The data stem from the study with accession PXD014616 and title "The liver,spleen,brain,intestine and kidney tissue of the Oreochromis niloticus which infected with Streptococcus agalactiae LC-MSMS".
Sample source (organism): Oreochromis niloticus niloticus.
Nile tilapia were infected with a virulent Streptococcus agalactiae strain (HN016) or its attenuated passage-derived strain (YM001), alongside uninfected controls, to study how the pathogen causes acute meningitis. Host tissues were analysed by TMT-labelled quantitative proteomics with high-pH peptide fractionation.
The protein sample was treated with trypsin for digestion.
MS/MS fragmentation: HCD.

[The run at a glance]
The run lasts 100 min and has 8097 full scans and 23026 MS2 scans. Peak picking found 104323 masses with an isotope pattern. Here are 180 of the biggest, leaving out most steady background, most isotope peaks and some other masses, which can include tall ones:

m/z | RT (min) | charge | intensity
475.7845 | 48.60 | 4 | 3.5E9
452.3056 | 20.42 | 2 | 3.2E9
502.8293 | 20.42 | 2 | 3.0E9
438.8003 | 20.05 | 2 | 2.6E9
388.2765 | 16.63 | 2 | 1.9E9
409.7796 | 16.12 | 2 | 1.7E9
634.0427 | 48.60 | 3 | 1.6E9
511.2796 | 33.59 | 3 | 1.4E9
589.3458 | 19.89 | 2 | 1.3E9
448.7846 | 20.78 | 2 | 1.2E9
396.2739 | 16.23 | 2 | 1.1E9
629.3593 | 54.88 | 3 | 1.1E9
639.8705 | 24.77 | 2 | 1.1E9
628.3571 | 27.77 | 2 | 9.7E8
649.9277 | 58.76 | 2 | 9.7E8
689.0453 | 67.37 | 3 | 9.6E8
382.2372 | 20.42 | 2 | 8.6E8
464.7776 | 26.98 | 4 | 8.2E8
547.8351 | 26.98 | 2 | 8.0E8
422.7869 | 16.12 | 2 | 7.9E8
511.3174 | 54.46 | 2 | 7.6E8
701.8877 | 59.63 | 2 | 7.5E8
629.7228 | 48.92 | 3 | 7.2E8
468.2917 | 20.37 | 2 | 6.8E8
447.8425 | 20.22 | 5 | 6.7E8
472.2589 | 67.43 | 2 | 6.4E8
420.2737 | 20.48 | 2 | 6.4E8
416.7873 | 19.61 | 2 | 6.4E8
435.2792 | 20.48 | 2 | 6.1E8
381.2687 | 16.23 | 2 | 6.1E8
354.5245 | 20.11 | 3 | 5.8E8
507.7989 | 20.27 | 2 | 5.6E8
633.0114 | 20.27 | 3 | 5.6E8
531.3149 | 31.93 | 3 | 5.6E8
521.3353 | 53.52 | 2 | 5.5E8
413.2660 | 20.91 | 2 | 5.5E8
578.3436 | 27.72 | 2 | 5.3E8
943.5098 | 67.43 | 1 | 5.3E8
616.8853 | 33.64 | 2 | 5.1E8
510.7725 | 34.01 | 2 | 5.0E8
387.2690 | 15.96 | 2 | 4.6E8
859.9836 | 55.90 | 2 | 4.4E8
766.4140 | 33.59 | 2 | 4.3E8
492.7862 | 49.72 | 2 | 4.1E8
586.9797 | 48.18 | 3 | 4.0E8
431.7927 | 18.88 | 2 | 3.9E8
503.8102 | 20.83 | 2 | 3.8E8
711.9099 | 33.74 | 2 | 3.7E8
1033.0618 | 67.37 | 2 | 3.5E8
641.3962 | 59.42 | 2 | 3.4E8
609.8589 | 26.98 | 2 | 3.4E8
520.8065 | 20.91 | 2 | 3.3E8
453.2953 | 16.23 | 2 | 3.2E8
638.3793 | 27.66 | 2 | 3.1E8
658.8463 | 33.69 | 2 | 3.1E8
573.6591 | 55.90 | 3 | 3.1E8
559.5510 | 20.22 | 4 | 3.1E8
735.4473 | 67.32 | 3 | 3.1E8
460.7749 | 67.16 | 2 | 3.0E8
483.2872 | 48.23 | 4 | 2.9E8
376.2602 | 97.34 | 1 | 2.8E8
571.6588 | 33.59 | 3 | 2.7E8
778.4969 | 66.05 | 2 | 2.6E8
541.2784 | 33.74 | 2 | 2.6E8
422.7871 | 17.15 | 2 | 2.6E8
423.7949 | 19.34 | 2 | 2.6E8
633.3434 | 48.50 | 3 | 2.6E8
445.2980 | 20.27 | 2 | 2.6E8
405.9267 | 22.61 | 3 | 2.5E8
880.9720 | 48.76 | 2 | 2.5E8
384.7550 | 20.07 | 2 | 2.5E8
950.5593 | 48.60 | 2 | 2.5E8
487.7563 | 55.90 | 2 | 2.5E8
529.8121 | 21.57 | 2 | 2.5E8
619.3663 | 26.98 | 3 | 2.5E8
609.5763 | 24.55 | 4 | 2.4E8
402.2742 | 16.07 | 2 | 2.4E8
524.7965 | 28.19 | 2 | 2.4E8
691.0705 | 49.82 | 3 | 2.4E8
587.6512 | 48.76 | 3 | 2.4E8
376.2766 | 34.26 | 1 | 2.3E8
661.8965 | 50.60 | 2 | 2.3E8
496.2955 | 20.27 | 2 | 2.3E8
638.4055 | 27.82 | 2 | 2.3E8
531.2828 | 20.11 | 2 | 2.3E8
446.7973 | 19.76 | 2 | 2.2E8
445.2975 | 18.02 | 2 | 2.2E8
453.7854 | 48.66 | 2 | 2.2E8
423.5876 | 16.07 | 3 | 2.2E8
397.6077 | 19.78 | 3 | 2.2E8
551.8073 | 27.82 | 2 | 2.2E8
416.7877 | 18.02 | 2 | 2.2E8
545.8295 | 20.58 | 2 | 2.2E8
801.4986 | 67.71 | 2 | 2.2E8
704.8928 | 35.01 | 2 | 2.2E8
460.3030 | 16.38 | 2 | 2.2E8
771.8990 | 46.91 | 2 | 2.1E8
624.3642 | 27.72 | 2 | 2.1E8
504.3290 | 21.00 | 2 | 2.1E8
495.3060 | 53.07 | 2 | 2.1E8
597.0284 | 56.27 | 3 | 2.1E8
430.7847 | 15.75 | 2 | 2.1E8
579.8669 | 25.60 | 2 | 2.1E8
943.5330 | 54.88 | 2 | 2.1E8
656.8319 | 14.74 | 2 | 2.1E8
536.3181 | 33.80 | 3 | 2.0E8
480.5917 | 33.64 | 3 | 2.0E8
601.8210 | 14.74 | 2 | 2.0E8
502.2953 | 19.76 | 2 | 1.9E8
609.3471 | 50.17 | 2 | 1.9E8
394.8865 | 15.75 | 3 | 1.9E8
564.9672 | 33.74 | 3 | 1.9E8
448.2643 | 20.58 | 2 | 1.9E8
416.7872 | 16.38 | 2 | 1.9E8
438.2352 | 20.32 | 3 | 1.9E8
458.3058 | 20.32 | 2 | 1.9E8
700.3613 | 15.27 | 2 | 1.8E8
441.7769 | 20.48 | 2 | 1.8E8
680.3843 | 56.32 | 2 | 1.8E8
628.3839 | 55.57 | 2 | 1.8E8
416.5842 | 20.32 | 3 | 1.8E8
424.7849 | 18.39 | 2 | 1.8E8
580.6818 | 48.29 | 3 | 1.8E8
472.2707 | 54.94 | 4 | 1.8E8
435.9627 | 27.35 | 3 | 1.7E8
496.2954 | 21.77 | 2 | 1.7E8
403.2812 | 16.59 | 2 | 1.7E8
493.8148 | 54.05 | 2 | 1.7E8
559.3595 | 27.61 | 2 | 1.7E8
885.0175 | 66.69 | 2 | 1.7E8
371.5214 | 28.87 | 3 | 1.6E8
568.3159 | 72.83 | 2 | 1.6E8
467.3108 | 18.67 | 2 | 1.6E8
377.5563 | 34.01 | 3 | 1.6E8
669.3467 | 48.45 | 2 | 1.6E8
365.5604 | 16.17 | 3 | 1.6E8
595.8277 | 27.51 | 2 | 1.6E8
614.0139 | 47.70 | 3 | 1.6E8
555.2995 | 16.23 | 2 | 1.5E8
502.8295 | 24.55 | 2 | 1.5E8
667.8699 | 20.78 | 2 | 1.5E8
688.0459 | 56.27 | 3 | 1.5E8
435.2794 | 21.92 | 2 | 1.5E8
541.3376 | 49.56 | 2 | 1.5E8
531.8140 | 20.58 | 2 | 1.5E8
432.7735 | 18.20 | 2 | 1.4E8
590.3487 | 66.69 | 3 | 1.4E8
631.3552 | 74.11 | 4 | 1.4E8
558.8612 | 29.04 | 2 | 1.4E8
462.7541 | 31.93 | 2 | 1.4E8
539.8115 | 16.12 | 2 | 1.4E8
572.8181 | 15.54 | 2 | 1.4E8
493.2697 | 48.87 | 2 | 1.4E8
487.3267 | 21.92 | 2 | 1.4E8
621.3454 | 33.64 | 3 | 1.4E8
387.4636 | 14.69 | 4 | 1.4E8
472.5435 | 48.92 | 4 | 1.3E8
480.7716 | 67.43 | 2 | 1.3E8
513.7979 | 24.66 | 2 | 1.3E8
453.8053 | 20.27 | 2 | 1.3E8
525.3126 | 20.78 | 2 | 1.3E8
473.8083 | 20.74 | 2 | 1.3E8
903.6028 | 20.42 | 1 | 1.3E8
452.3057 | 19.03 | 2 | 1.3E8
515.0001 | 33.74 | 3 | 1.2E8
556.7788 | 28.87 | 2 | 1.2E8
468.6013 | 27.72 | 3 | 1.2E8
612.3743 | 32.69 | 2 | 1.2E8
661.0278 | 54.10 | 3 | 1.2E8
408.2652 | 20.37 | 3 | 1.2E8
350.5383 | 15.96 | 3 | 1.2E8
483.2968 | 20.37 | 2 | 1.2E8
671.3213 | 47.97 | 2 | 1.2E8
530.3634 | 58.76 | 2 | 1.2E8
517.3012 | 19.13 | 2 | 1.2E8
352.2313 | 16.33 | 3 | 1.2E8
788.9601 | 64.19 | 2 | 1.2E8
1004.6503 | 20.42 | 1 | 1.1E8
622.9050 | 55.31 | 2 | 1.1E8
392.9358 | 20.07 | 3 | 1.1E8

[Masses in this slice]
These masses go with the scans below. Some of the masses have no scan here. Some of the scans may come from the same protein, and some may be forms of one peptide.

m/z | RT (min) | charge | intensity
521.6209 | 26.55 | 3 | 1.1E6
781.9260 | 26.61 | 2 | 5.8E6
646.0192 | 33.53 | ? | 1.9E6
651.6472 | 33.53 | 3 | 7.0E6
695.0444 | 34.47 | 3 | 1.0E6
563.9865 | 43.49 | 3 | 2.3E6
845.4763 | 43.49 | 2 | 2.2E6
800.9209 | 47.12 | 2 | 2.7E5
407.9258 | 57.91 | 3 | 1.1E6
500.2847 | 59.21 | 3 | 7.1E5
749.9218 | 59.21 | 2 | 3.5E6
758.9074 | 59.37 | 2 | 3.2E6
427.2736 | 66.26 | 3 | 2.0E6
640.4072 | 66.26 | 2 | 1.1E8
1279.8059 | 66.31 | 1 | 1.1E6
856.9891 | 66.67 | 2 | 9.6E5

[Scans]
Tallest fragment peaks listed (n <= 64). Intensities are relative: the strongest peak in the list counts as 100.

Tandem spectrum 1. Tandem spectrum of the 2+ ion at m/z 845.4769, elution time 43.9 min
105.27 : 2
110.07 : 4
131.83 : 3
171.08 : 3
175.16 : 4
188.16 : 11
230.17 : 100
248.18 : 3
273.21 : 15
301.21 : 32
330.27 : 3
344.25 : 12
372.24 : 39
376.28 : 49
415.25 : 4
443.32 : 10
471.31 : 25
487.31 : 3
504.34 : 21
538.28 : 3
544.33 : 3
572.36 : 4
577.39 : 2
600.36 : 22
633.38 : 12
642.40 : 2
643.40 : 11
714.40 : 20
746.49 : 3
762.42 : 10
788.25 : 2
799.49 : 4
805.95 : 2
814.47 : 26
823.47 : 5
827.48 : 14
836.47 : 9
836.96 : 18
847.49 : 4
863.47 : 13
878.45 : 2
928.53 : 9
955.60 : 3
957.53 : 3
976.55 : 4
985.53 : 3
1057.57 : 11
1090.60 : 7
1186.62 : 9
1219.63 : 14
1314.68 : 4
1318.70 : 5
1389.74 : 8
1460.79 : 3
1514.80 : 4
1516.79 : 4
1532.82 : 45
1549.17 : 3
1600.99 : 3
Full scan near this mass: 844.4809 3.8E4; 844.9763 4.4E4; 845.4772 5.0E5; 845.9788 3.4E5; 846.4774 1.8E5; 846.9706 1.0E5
Suggested sequence: (+229.16)-AAVENLTEEQK(+229.16)
Probability: 0.99
From: Troponin C, slow skeletal and cardiac muscles (EFHD2, A0A669FAJ9)
Matched peaks: 230.17 is whole tag, 273.21 is a1, 301.21 is b1, 344.25 is a2, 372.24 is b2, 376.28 is y1, 443.32 is a3, 471.31 is b3, 487.31 is y2-NH3, 504.34 is y2, 572.36 is a4, 600.36 is b4, 633.38 is y3, 714.40 is b5, 762.42 is y4, 799.49 is a6, 827.48 is b6, 836.47 is p-H2O++, 836.96 is p-NH3++, 863.47 is y5, 928.53 is b7, 976.55 is y6, 1057.57 is b8, 1090.60 is y7, 1186.62 is b9, 1219.63 is y8, 1314.68 is b10, 1318.70 is y9, 1389.74 is y10

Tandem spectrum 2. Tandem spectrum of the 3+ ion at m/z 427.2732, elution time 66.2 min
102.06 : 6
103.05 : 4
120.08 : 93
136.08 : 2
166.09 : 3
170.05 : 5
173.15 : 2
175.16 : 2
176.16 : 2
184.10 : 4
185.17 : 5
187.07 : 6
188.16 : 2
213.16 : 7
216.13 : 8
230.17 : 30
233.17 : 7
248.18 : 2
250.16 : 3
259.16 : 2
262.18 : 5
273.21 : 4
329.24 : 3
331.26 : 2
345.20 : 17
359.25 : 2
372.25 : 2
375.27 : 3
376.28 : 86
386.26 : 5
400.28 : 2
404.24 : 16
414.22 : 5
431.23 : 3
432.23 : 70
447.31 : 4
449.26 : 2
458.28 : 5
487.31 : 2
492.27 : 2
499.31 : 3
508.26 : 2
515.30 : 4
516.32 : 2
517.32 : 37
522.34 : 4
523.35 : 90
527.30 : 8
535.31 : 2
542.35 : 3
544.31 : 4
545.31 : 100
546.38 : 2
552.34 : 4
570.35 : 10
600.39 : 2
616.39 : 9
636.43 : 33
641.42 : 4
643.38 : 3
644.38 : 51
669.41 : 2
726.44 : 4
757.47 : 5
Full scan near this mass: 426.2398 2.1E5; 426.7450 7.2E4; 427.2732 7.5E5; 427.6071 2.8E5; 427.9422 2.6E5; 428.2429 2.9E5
Suggested sequence: (+229.16)-DSIVLFK(+229.16)
Probability: 0.98
From: Protein disulfide-isomerase (P4HB, I3J5M6)
Matched peaks: 120.08 is immonium F, 185.17 is IV-CO internal, 213.16 is IV internal, 230.17 is whole tag, 262.18 is y2++, 345.20 is b1, 359.25 is y1-NH3, 376.28 is y1, 404.24 is a2, 414.22 is b2-H2O, 432.23 is b2, 517.32 is a3, 523.35 is y2, 527.30 is b3-H2O, 545.31 is b3, 616.39 is a4, 636.43 is y3, 644.38 is b4, 757.47 is b5

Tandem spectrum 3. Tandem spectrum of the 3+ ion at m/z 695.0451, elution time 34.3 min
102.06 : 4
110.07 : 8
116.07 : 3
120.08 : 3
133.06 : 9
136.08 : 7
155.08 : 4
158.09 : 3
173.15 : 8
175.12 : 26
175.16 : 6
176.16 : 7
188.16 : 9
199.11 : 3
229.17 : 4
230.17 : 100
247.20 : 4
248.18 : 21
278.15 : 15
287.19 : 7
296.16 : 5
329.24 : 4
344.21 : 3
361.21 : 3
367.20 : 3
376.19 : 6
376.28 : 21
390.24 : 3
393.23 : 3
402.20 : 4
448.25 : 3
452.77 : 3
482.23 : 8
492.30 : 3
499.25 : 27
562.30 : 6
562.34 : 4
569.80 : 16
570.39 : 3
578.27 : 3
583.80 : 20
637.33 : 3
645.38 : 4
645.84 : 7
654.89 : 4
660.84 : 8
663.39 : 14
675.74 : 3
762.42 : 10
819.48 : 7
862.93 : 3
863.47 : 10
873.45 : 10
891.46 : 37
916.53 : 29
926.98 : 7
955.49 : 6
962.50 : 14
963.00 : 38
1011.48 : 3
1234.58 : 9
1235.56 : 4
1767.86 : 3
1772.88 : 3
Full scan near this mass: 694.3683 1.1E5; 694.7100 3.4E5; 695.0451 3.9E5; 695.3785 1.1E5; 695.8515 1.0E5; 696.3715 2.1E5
Suggested sequence: (+229.16)-GMC(+57.02)AC(+57.02)K(+229.16)PGVTGEK(+229.16) selected as M+1
Probability: 0.99
From: Laminin, gamma 1 (lamc1, I3IUU3)
Matched peaks: 102.06 is immonium E, 230.17 is whole tag, 287.19 is b1, 376.28 is y1, 390.24 is a2, 562.34 is y3, 578.27 is b3, 583.80 is b6++, 645.38 is y4-H2O, 660.84 is b8++, 663.39 is y4, 819.48 is y6, 916.53 is y7

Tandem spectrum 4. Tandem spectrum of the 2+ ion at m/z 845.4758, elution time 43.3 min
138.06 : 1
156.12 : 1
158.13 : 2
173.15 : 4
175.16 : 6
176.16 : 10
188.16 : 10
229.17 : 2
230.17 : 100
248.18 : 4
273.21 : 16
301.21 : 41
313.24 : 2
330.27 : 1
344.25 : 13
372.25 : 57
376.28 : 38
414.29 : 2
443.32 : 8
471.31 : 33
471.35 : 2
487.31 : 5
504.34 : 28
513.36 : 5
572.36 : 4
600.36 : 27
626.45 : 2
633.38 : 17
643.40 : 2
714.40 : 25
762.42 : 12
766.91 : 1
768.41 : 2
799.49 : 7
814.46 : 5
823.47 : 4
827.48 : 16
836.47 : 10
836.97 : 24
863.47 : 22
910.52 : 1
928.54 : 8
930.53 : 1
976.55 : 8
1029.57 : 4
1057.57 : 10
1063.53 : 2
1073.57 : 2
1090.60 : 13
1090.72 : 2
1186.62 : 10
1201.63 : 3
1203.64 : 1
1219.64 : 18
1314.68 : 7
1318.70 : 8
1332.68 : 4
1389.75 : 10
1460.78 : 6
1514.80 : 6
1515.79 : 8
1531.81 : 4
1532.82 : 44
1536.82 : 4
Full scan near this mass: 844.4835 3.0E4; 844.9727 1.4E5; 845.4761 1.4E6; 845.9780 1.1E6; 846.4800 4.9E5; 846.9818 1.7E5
Same precursor as scan 1. Shared peaks include that scan's y3, y4, y5, y6, y7, y8, y9 and y10.
Suggested sequence: (+229.16)-AAVENLTEEQK(+229.16)
Probability: 0.99
From: Troponin C, slow skeletal and cardiac muscles (EFHD2, A0A669FAJ9)
Matched peaks: 230.17 is whole tag, 273.21 is a1, 301.21 is b1, 344.25 is a2, 372.25 is b2, 376.28 is y1, 443.32 is a3, 471.31 is b3, 487.31 is y2-NH3, 504.34 is y2, 572.36 is a4, 600.36 is b4, 633.38 is y3, 714.40 is b5, 762.42 is y4, 799.49 is a6, 827.48 is b6, 836.47 is p-H2O++, 836.97 is p-NH3++, 863.47 is y5, 910.52 is b7-H2O, 928.54 is b7, 976.55 is y6, 1057.57 is b8, 1073.57 is y7-NH3, 1090.60 is y7, 1186.62 is b9, 1201.63 is y8-H2O, 1219.64 is y8, 1314.68 is b10, 1318.70 is y9, 1389.75 is y10

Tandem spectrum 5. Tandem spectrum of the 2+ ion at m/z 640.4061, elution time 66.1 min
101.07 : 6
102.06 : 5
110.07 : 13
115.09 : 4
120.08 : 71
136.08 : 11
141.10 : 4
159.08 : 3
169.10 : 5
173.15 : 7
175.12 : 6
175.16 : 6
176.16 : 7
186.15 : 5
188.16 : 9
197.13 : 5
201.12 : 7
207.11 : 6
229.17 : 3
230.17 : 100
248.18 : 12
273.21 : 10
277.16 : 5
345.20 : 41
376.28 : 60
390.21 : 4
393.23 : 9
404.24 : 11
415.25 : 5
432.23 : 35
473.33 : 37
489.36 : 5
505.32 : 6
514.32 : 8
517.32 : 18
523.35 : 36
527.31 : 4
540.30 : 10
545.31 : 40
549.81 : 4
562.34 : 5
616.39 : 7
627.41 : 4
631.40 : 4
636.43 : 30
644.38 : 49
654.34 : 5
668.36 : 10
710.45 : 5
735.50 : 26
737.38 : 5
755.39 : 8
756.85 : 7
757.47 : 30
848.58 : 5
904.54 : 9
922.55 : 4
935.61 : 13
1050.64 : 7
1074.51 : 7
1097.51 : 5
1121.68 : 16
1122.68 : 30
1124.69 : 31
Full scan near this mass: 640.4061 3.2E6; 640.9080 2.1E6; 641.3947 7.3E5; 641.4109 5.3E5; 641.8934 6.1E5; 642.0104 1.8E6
The same neutral mass as scan 2, at another charge and at about the same time. Shared peaks include that scan's b1, b2, b3, b4, b5, y1, y2 and y3.
Suggested sequence: (+229.16)-DSIVLFK(+229.16)
Probability: 0.99
From: Protein disulfide-isomerase (P4HB, I3J5M6)
Matched peaks: 120.08 is immonium F, 201.12 is SI internal, 230.17 is whole tag, 345.20 is b1, 376.28 is y1, 404.24 is a2, 432.23 is b2, 517.32 is a3, 523.35 is y2, 527.31 is b3-H2O, 545.31 is b3, 616.39 is a4, 631.40 is p-H2O++, 636.43 is y3, 644.38 is b4, 735.50 is y4, 757.47 is b5, 848.58 is y5, 904.54 is b6, 935.61 is y6

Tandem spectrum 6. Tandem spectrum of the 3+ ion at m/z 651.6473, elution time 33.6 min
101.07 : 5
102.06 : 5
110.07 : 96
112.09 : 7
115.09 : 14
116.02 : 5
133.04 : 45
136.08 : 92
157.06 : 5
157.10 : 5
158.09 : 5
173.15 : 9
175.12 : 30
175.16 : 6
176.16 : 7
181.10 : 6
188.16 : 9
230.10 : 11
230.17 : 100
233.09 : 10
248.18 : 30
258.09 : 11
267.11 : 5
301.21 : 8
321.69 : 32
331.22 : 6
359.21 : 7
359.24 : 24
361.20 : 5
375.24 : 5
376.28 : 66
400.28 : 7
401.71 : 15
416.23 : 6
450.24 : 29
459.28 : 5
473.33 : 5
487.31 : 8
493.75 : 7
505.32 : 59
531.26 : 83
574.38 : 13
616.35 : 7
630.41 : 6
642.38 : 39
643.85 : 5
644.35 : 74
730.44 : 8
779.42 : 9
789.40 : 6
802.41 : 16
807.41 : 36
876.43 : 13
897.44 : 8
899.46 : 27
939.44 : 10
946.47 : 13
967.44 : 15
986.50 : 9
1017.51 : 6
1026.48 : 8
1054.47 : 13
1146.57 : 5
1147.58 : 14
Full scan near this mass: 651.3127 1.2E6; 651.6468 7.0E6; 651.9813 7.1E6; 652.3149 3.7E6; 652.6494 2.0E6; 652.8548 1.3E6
Suggested sequence: (+229.16)-GEDIYC(+57.02)SPC(+57.02)HEK(+229.16)
Probability: 0.99
From: Four and a half LIM domains protein 1 (FHL1, A0A669CJT9)
Matched peaks: 102.06 is immonium E, 110.07 is immonium H, 133.04 is immonium C(cam), 136.08 is immonium Y, 230.10 is PC(+57.02)-CO internal, 230.17 is whole tag, 258.09 is PC(+57.02) internal, 267.11 is HE internal, 321.69 is y3++, 376.28 is y1, 401.71 is y4++, 416.23 is b2, 450.24 is y5++, 487.31 is y2-H2O, 493.75 is y6++, 505.32 is y2, 531.26 is b3, 616.35 is a4, 642.38 is y3, 644.35 is b4, 779.42 is a5, 789.40 is b5-H2O, 802.41 is y4, 807.41 is b5, 899.46 is y5, 939.44 is a6, 967.44 is b6, 986.50 is y6, 1026.48 is a7, 1054.47 is b7

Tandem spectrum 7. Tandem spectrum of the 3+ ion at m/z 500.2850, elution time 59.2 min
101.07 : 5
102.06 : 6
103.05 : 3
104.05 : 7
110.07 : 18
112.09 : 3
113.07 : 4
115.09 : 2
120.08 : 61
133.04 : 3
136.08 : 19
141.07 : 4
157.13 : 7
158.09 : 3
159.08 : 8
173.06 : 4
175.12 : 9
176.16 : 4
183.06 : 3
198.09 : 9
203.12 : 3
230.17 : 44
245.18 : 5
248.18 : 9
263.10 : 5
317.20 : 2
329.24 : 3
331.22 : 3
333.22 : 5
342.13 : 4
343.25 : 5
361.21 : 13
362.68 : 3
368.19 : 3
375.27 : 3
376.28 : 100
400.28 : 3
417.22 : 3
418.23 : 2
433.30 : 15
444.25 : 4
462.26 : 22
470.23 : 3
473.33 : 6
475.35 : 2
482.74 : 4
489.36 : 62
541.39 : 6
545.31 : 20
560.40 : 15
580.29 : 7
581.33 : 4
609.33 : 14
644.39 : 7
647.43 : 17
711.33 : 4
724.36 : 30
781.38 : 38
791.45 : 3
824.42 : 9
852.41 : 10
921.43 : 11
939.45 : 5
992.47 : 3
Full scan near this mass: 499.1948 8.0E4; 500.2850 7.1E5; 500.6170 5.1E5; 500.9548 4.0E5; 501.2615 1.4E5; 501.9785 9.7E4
Suggested sequence: (+229.16)-MTFDGASALK(+229.16)
Probability: 0.99
From: Ubiquitin carboxyl-terminal hydrolase (uchl1, I3JUX0)
Matched peaks: 104.05 is immonium M, 120.08 is immonium F, 141.07 is AS-H2O internal, 159.08 is AS internal, 173.06 is DG internal, 230.17 is whole tag, 245.18 is y2++, 263.10 is FD internal, 333.22 is a1, 361.21 is b1, 376.28 is y1, 444.25 is b2-H2O, 462.26 is b2, 489.36 is y2, 560.40 is y3, 581.33 is a3, 609.33 is b3, 647.43 is y4, 724.36 is b4, 781.38 is b5, 824.42 is a6, 852.41 is b6, 921.43 is b7-H2O, 939.45 is b7, 992.47 is b8-H2O

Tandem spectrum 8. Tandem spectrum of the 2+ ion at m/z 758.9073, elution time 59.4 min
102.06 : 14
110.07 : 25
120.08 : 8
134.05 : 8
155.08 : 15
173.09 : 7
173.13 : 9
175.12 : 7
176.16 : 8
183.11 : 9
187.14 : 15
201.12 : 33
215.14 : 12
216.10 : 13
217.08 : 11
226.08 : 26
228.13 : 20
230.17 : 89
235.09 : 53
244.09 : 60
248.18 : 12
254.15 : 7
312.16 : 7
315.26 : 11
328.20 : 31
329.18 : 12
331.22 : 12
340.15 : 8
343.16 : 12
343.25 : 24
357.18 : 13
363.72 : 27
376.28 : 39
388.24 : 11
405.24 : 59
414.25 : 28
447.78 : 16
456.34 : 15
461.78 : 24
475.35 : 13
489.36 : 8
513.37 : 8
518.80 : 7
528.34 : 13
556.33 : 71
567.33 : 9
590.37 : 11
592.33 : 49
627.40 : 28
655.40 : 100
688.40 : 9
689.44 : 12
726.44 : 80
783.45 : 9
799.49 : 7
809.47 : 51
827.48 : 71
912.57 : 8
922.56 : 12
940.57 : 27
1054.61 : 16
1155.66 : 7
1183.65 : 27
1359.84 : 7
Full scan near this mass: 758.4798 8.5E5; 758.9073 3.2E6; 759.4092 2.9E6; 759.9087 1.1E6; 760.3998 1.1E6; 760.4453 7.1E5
Suggested sequence: (+229.16)-TGPAVATLNEVTD
Probability: 0.99
From: Protein disulfide-isomerase (P4HB, I3J5M6)
Matched peaks: 102.06 is immonium E, 134.05 is y1, 217.08 is y2-H2O, 230.17 is whole tag, 235.09 is y2, 329.18 is TLN internal, 331.22 is b1, 343.16 is NEV internal, 357.18 is LNE internal, 388.24 is b2, 528.34 is a4, 556.33 is b4, 627.40 is a5, 655.40 is b5, 726.44 is b6, 799.49 is a7, 809.47 is b7-H2O, 827.48 is b7, 912.57 is a8, 922.56 is b8-H2O, 940.57 is b8, 1054.61 is b9, 1155.66 is a10, 1183.65 is b10

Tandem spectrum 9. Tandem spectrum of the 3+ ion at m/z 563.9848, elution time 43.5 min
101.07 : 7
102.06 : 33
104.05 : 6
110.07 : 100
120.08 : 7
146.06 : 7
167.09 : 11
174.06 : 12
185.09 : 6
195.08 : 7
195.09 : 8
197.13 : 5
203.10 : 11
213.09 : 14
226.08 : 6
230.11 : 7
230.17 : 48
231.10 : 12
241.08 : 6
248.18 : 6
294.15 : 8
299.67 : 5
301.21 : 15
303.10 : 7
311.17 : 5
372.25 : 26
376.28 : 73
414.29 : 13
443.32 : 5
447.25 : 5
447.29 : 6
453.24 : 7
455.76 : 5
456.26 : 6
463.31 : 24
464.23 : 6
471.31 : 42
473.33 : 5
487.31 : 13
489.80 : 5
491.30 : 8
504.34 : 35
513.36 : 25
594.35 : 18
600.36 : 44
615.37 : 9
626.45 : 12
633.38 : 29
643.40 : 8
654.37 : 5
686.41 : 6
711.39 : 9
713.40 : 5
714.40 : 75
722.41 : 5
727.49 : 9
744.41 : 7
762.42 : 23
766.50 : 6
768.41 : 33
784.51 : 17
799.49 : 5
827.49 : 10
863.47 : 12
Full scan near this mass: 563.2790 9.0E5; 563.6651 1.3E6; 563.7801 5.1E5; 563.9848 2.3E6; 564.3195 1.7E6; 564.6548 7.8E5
The same neutral mass as scan 4, in a different charge state and at about the same time. The peaks in common include that scan's b4, b5, b6, y1, y2, y3, y4 and y5.
Suggested sequence: (+229.16)-AAVENLTEEQK(+229.16)
Probability: 0.99
From: Troponin C, slow skeletal and cardiac muscles (EFHD2, A0A669FAJ9)
Matched peaks: 101.07 is immonium Q, 102.06 is immonium E, 203.10 is TE-CO internal, 213.09 is TE-H2O internal, 230.17 is whole tag, 231.10 is TE internal, 301.21 is b1, 372.25 is b2, 376.28 is y1, 443.32 is a3, 471.31 is b3, 487.31 is y2-NH3, 504.34 is y2, 600.36 is b4, 615.37 is y3-H2O, 633.38 is y3, 686.41 is a5, 714.40 is b5, 744.41 is y4-H2O, 762.42 is y4, 799.49 is a6, 827.49 is b6, 863.47 is y5
Further peaks fit a co-eluting peptide: (+229.16)-ALVLTGHGGYDK(+229.16), 3+, precursor 563.66. Ions: 414.29 is b2, 491.30 is y2, 513.36 is b3, 626.45 is b4, 654.37 is y3, 711.39 is y4, 727.49 is b5, 768.41 is y5, 784.51 is b6

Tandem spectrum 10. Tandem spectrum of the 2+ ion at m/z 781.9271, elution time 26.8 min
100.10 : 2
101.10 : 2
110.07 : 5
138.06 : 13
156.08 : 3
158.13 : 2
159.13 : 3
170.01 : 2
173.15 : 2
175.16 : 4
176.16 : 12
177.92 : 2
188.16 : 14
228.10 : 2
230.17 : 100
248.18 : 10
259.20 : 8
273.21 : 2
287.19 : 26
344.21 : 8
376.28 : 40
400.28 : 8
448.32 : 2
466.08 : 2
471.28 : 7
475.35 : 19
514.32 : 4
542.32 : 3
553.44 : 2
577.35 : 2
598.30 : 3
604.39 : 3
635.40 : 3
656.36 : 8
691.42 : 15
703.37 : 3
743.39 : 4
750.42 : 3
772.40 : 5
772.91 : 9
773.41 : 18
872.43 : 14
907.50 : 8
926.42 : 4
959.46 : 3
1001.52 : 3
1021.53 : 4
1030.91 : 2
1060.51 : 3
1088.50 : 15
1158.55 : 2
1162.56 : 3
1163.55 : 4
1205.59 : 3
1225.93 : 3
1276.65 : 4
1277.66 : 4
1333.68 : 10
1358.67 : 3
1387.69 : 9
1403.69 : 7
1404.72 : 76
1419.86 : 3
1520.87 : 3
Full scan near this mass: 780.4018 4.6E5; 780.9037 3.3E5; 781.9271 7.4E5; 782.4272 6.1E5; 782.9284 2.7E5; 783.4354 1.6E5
Suggested sequence: (+229.16)-GPSANSESEVK(+229.16)
Probability: 0.99
From: Carboxypeptidase A1 (CPA1, A0A669BTI9)
Matched peaks: 230.17 is whole tag, 259.20 is a1, 287.19 is b1, 376.28 is y1, 471.28 is b3, 475.35 is y2, 514.32 is a4, 542.32 is b4, 604.39 is y3, 656.36 is b5, 691.42 is y4, 743.39 is b6, 772.91 is p-H2O++, 773.41 is p-NH3++, 872.43 is b7, 907.50 is y6, 959.46 is b8, 1021.53 is y7, 1060.51 is a9, 1088.50 is b9, 1276.65 is y10, 1277.66 is y10 13C

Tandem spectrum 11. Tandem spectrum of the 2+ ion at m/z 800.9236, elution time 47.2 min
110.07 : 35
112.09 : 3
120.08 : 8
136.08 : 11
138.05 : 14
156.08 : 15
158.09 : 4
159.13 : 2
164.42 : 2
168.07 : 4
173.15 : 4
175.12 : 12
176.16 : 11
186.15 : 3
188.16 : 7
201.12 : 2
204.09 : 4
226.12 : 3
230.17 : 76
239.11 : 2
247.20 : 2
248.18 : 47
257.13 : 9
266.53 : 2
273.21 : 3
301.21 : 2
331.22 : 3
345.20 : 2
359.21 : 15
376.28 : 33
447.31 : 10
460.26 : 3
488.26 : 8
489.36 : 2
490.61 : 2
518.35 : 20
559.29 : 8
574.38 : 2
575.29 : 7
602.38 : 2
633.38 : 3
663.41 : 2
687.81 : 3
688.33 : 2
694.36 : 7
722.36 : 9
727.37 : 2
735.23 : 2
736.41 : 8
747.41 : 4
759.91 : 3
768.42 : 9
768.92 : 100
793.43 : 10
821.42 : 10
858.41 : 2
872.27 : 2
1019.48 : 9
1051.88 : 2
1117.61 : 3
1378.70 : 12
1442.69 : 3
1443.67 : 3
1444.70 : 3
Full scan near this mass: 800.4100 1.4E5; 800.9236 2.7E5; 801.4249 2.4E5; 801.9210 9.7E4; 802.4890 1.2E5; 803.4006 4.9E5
Suggested sequence: (+229.16)-EESFVM(+15.99)DAAK(+229.16)
Probability: 0.95
From: Ubiquitin carboxyl-terminal hydrolase (uchl1, I3JUX0)
Matched peaks: 120.08 is immonium F, 230.17 is whole tag, 331.22 is a1, 359.21 is b1, 376.28 is y1, 447.31 is y2, 460.26 is a2, 488.26 is b2, 518.35 is y3, 575.29 is b3, 633.38 is y4, 694.36 is a4, 722.36 is b4, 768.92 is p-CH4SO++, 793.43 is a5, 821.42 is b5, 1019.48 is b7-CH4SO

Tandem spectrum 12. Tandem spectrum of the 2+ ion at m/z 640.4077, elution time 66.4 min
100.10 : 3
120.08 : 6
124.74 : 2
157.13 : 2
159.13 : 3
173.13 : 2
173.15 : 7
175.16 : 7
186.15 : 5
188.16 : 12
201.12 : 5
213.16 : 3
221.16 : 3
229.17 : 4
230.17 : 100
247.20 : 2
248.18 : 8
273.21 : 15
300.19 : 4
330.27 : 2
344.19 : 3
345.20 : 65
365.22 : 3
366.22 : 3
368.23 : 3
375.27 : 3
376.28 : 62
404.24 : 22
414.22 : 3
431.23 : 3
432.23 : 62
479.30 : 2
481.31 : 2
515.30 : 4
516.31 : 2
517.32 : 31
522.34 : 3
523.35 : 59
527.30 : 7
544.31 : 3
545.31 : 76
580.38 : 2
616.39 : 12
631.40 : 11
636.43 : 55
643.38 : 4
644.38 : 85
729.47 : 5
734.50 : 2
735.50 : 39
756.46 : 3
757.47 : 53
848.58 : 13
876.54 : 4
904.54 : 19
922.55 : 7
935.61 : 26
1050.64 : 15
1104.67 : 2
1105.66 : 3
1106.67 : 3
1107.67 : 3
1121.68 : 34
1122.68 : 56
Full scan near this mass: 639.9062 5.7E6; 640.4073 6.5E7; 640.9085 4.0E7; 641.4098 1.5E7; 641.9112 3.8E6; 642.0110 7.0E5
Same neutral mass as scan 2, at another charge and at about the same time. The peaks in common include that scan's b1, b2, b3, b4, b5, y1, y2 and y3.
Suggested sequence: (+229.16)-DSIVLFK(+229.16)
Probability: 0.99
From: Protein disulfide-isomerase (P4HB, I3J5M6)
Matched peaks: 120.08 is immonium F, 173.13 is SI-CO internal, 201.12 is SI internal, 213.16 is IV internal, 230.17 is whole tag, 300.19 is SIV internal, 345.20 is b1, 376.28 is y1, 404.24 is a2, 414.22 is b2-H2O, 432.23 is b2, 517.32 is a3, 523.35 is y2, 527.30 is b3-H2O, 545.31 is b3, 616.39 is a4, 631.40 is p-H2O++, 636.43 is y3, 644.38 is b4, 729.47 is a5, 735.50 is y4, 757.47 is b5, 848.58 is y5, 876.54 is a6, 904.54 is b6, 935.61 is y6

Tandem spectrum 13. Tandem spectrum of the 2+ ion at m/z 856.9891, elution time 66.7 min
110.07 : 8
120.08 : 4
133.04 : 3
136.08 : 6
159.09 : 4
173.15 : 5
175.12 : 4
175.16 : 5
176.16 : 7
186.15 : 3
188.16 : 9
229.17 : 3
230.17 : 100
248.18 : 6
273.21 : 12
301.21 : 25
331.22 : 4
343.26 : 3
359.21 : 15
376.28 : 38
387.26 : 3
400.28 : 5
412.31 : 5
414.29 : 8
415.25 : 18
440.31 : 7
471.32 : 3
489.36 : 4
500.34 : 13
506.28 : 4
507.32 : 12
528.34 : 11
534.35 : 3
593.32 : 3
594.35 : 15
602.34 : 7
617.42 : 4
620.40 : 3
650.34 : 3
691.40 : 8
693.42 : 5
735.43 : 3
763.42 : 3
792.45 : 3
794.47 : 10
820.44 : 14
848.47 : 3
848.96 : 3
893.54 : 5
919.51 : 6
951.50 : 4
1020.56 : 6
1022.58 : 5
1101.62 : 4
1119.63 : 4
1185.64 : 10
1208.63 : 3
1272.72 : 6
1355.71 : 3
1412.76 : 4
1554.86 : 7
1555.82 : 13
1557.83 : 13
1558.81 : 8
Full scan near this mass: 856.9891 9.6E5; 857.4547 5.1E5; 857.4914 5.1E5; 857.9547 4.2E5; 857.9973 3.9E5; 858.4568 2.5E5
Suggested sequence: no peptide assigned

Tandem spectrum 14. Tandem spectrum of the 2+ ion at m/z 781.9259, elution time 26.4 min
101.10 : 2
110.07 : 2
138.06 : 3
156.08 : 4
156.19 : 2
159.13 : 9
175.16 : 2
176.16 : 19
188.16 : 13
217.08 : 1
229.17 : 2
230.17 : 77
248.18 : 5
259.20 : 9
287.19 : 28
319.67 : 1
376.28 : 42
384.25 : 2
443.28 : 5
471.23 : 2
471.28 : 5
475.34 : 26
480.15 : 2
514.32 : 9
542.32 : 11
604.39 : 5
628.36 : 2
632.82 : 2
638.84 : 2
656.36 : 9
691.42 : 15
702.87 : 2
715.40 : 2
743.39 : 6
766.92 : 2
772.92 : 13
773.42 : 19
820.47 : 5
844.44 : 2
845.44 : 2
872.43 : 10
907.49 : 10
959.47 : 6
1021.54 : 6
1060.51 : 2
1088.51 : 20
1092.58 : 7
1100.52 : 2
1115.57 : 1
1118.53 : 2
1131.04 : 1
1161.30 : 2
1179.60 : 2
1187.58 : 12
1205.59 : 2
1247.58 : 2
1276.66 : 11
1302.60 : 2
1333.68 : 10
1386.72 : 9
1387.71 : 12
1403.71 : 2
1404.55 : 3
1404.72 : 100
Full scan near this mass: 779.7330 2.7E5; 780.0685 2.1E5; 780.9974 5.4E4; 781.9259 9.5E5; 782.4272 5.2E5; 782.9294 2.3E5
The same precursor as scan 10 and at about the same time. Shared peaks include that scan's b9, y1, y2, y3, y4, y6, y7 and y10.
Suggested sequence: (+229.16)-GPSANSESEVK(+229.16)
Probability: 0.99
From: Carboxypeptidase A1 (CPA1, A0A669BTI9)
Matched peaks: 217.08 is SE internal, 230.17 is whole tag, 259.20 is a1, 287.19 is b1, 376.28 is y1, 384.25 is b2, 443.28 is a3, 471.28 is b3, 475.34 is y2, 514.32 is a4, 542.32 is b4, 604.39 is y3, 628.36 is a5, 638.84 is y10++, 656.36 is b5, 691.42 is y4, 715.40 is a6, 743.39 is b6, 772.92 is p-H2O++, 773.42 is p-NH3++, 820.47 is y5, 844.44 is a7, 845.44 is a7 13C, 872.43 is b7, 907.49 is y6, 959.47 is b8, 1021.54 is y7, 1060.51 is a9, 1088.51 is b9, 1092.58 is y8, 1187.58 is b10, 1276.66 is y10

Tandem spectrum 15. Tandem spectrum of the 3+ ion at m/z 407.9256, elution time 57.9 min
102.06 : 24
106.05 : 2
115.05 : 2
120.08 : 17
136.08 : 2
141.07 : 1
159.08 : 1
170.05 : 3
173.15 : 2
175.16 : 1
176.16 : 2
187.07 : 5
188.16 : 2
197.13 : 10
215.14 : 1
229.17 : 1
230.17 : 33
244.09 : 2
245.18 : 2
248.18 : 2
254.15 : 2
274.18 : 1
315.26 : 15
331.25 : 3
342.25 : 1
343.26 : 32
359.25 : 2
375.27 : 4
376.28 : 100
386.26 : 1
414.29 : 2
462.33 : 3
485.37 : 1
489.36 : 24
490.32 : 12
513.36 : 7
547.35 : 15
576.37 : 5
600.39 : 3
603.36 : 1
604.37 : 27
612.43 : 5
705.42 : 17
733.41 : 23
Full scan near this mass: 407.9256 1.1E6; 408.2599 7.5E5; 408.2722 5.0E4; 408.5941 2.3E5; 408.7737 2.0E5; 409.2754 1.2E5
Suggested sequence: (+229.16)-IFGGEIK(+229.16)
Probability: 0.60
Next best: (+229.16)-LFGGEIK(+229.16) (0.40)
From: Protein disulfide-isomerase (P4HB, I3J5M6)
Matched peaks for the first candidate: 102.06 is immonium E, 115.05 is GG internal, 120.08 is immonium F, 159.08 is GE-CO internal, 187.07 is GE internal, 230.17 is whole tag, 244.09 is GGE internal, 245.18 is y2++, 315.26 is a1, 343.26 is b1, 359.25 is y1-NH3, 376.28 is y1, 462.33 is a2, 489.36 is y2, 490.32 is b2, 547.35 is b3, 576.37 is a4, 600.39 is y3-H2O, 604.37 is b4, 705.42 is a5, 733.41 is b5

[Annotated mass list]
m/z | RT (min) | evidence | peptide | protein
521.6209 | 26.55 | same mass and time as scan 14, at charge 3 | (+229.16)-GPSANSESEVK(+229.16) | CPA1
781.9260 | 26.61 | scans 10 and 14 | (+229.16)-GPSANSESEVK(+229.16) | CPA1
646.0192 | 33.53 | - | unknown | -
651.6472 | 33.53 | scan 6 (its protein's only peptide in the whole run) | (+229.16)-GEDIYC(+57.02)SPC(+57.02)HEK(+229.16) | FHL1 (rests on one peptide)
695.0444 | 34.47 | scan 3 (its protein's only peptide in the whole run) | (+229.16)-GMC(+57.02)AC(+57.02)K(+229.16)PGVTGEK(+229.16) selected as M+1 | lamc1 (rests on one peptide)
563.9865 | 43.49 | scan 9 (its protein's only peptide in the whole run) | (+229.16)-AAVENLTEEQK(+229.16) | EFHD2 (rests on one peptide)
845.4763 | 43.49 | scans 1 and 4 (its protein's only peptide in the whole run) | (+229.16)-AAVENLTEEQK(+229.16) | EFHD2 (rests on one peptide)
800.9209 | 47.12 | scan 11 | (+229.16)-EESFVM(+15.99)DAAK(+229.16) | uchl1
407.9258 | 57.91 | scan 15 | (+229.16)-IFGGEIK(+229.16) (I or L uncertain) | P4HB
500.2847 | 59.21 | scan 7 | (+229.16)-MTFDGASALK(+229.16) | uchl1
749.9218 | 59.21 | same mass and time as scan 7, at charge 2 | (+229.16)-MTFDGASALK(+229.16) | uchl1
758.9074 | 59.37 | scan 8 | (+229.16)-TGPAVATLNEVTD | P4HB
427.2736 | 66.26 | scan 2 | (+229.16)-DSIVLFK(+229.16) | P4HB
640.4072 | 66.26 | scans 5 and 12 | (+229.16)-DSIVLFK(+229.16) | P4HB
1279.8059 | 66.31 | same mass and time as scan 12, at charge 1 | (+229.16)-DSIVLFK(+229.16) | P4HB
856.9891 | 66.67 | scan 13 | unknown | -

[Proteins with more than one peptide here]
- Scans 2, 5, 8, 12 and 15: 3 peptides of Protein disulfide-isomerase (P4HB, I3J5M6). These scans cover residues 131-143, 199-205 and 246-252 of its 689 residues.
- Scans 7 and 11: 2 peptides of Ubiquitin carboxyl-terminal hydrolase (uchl1, I3JUX0). These scans cover residues 103-112 and 188-197 of its 220 residues.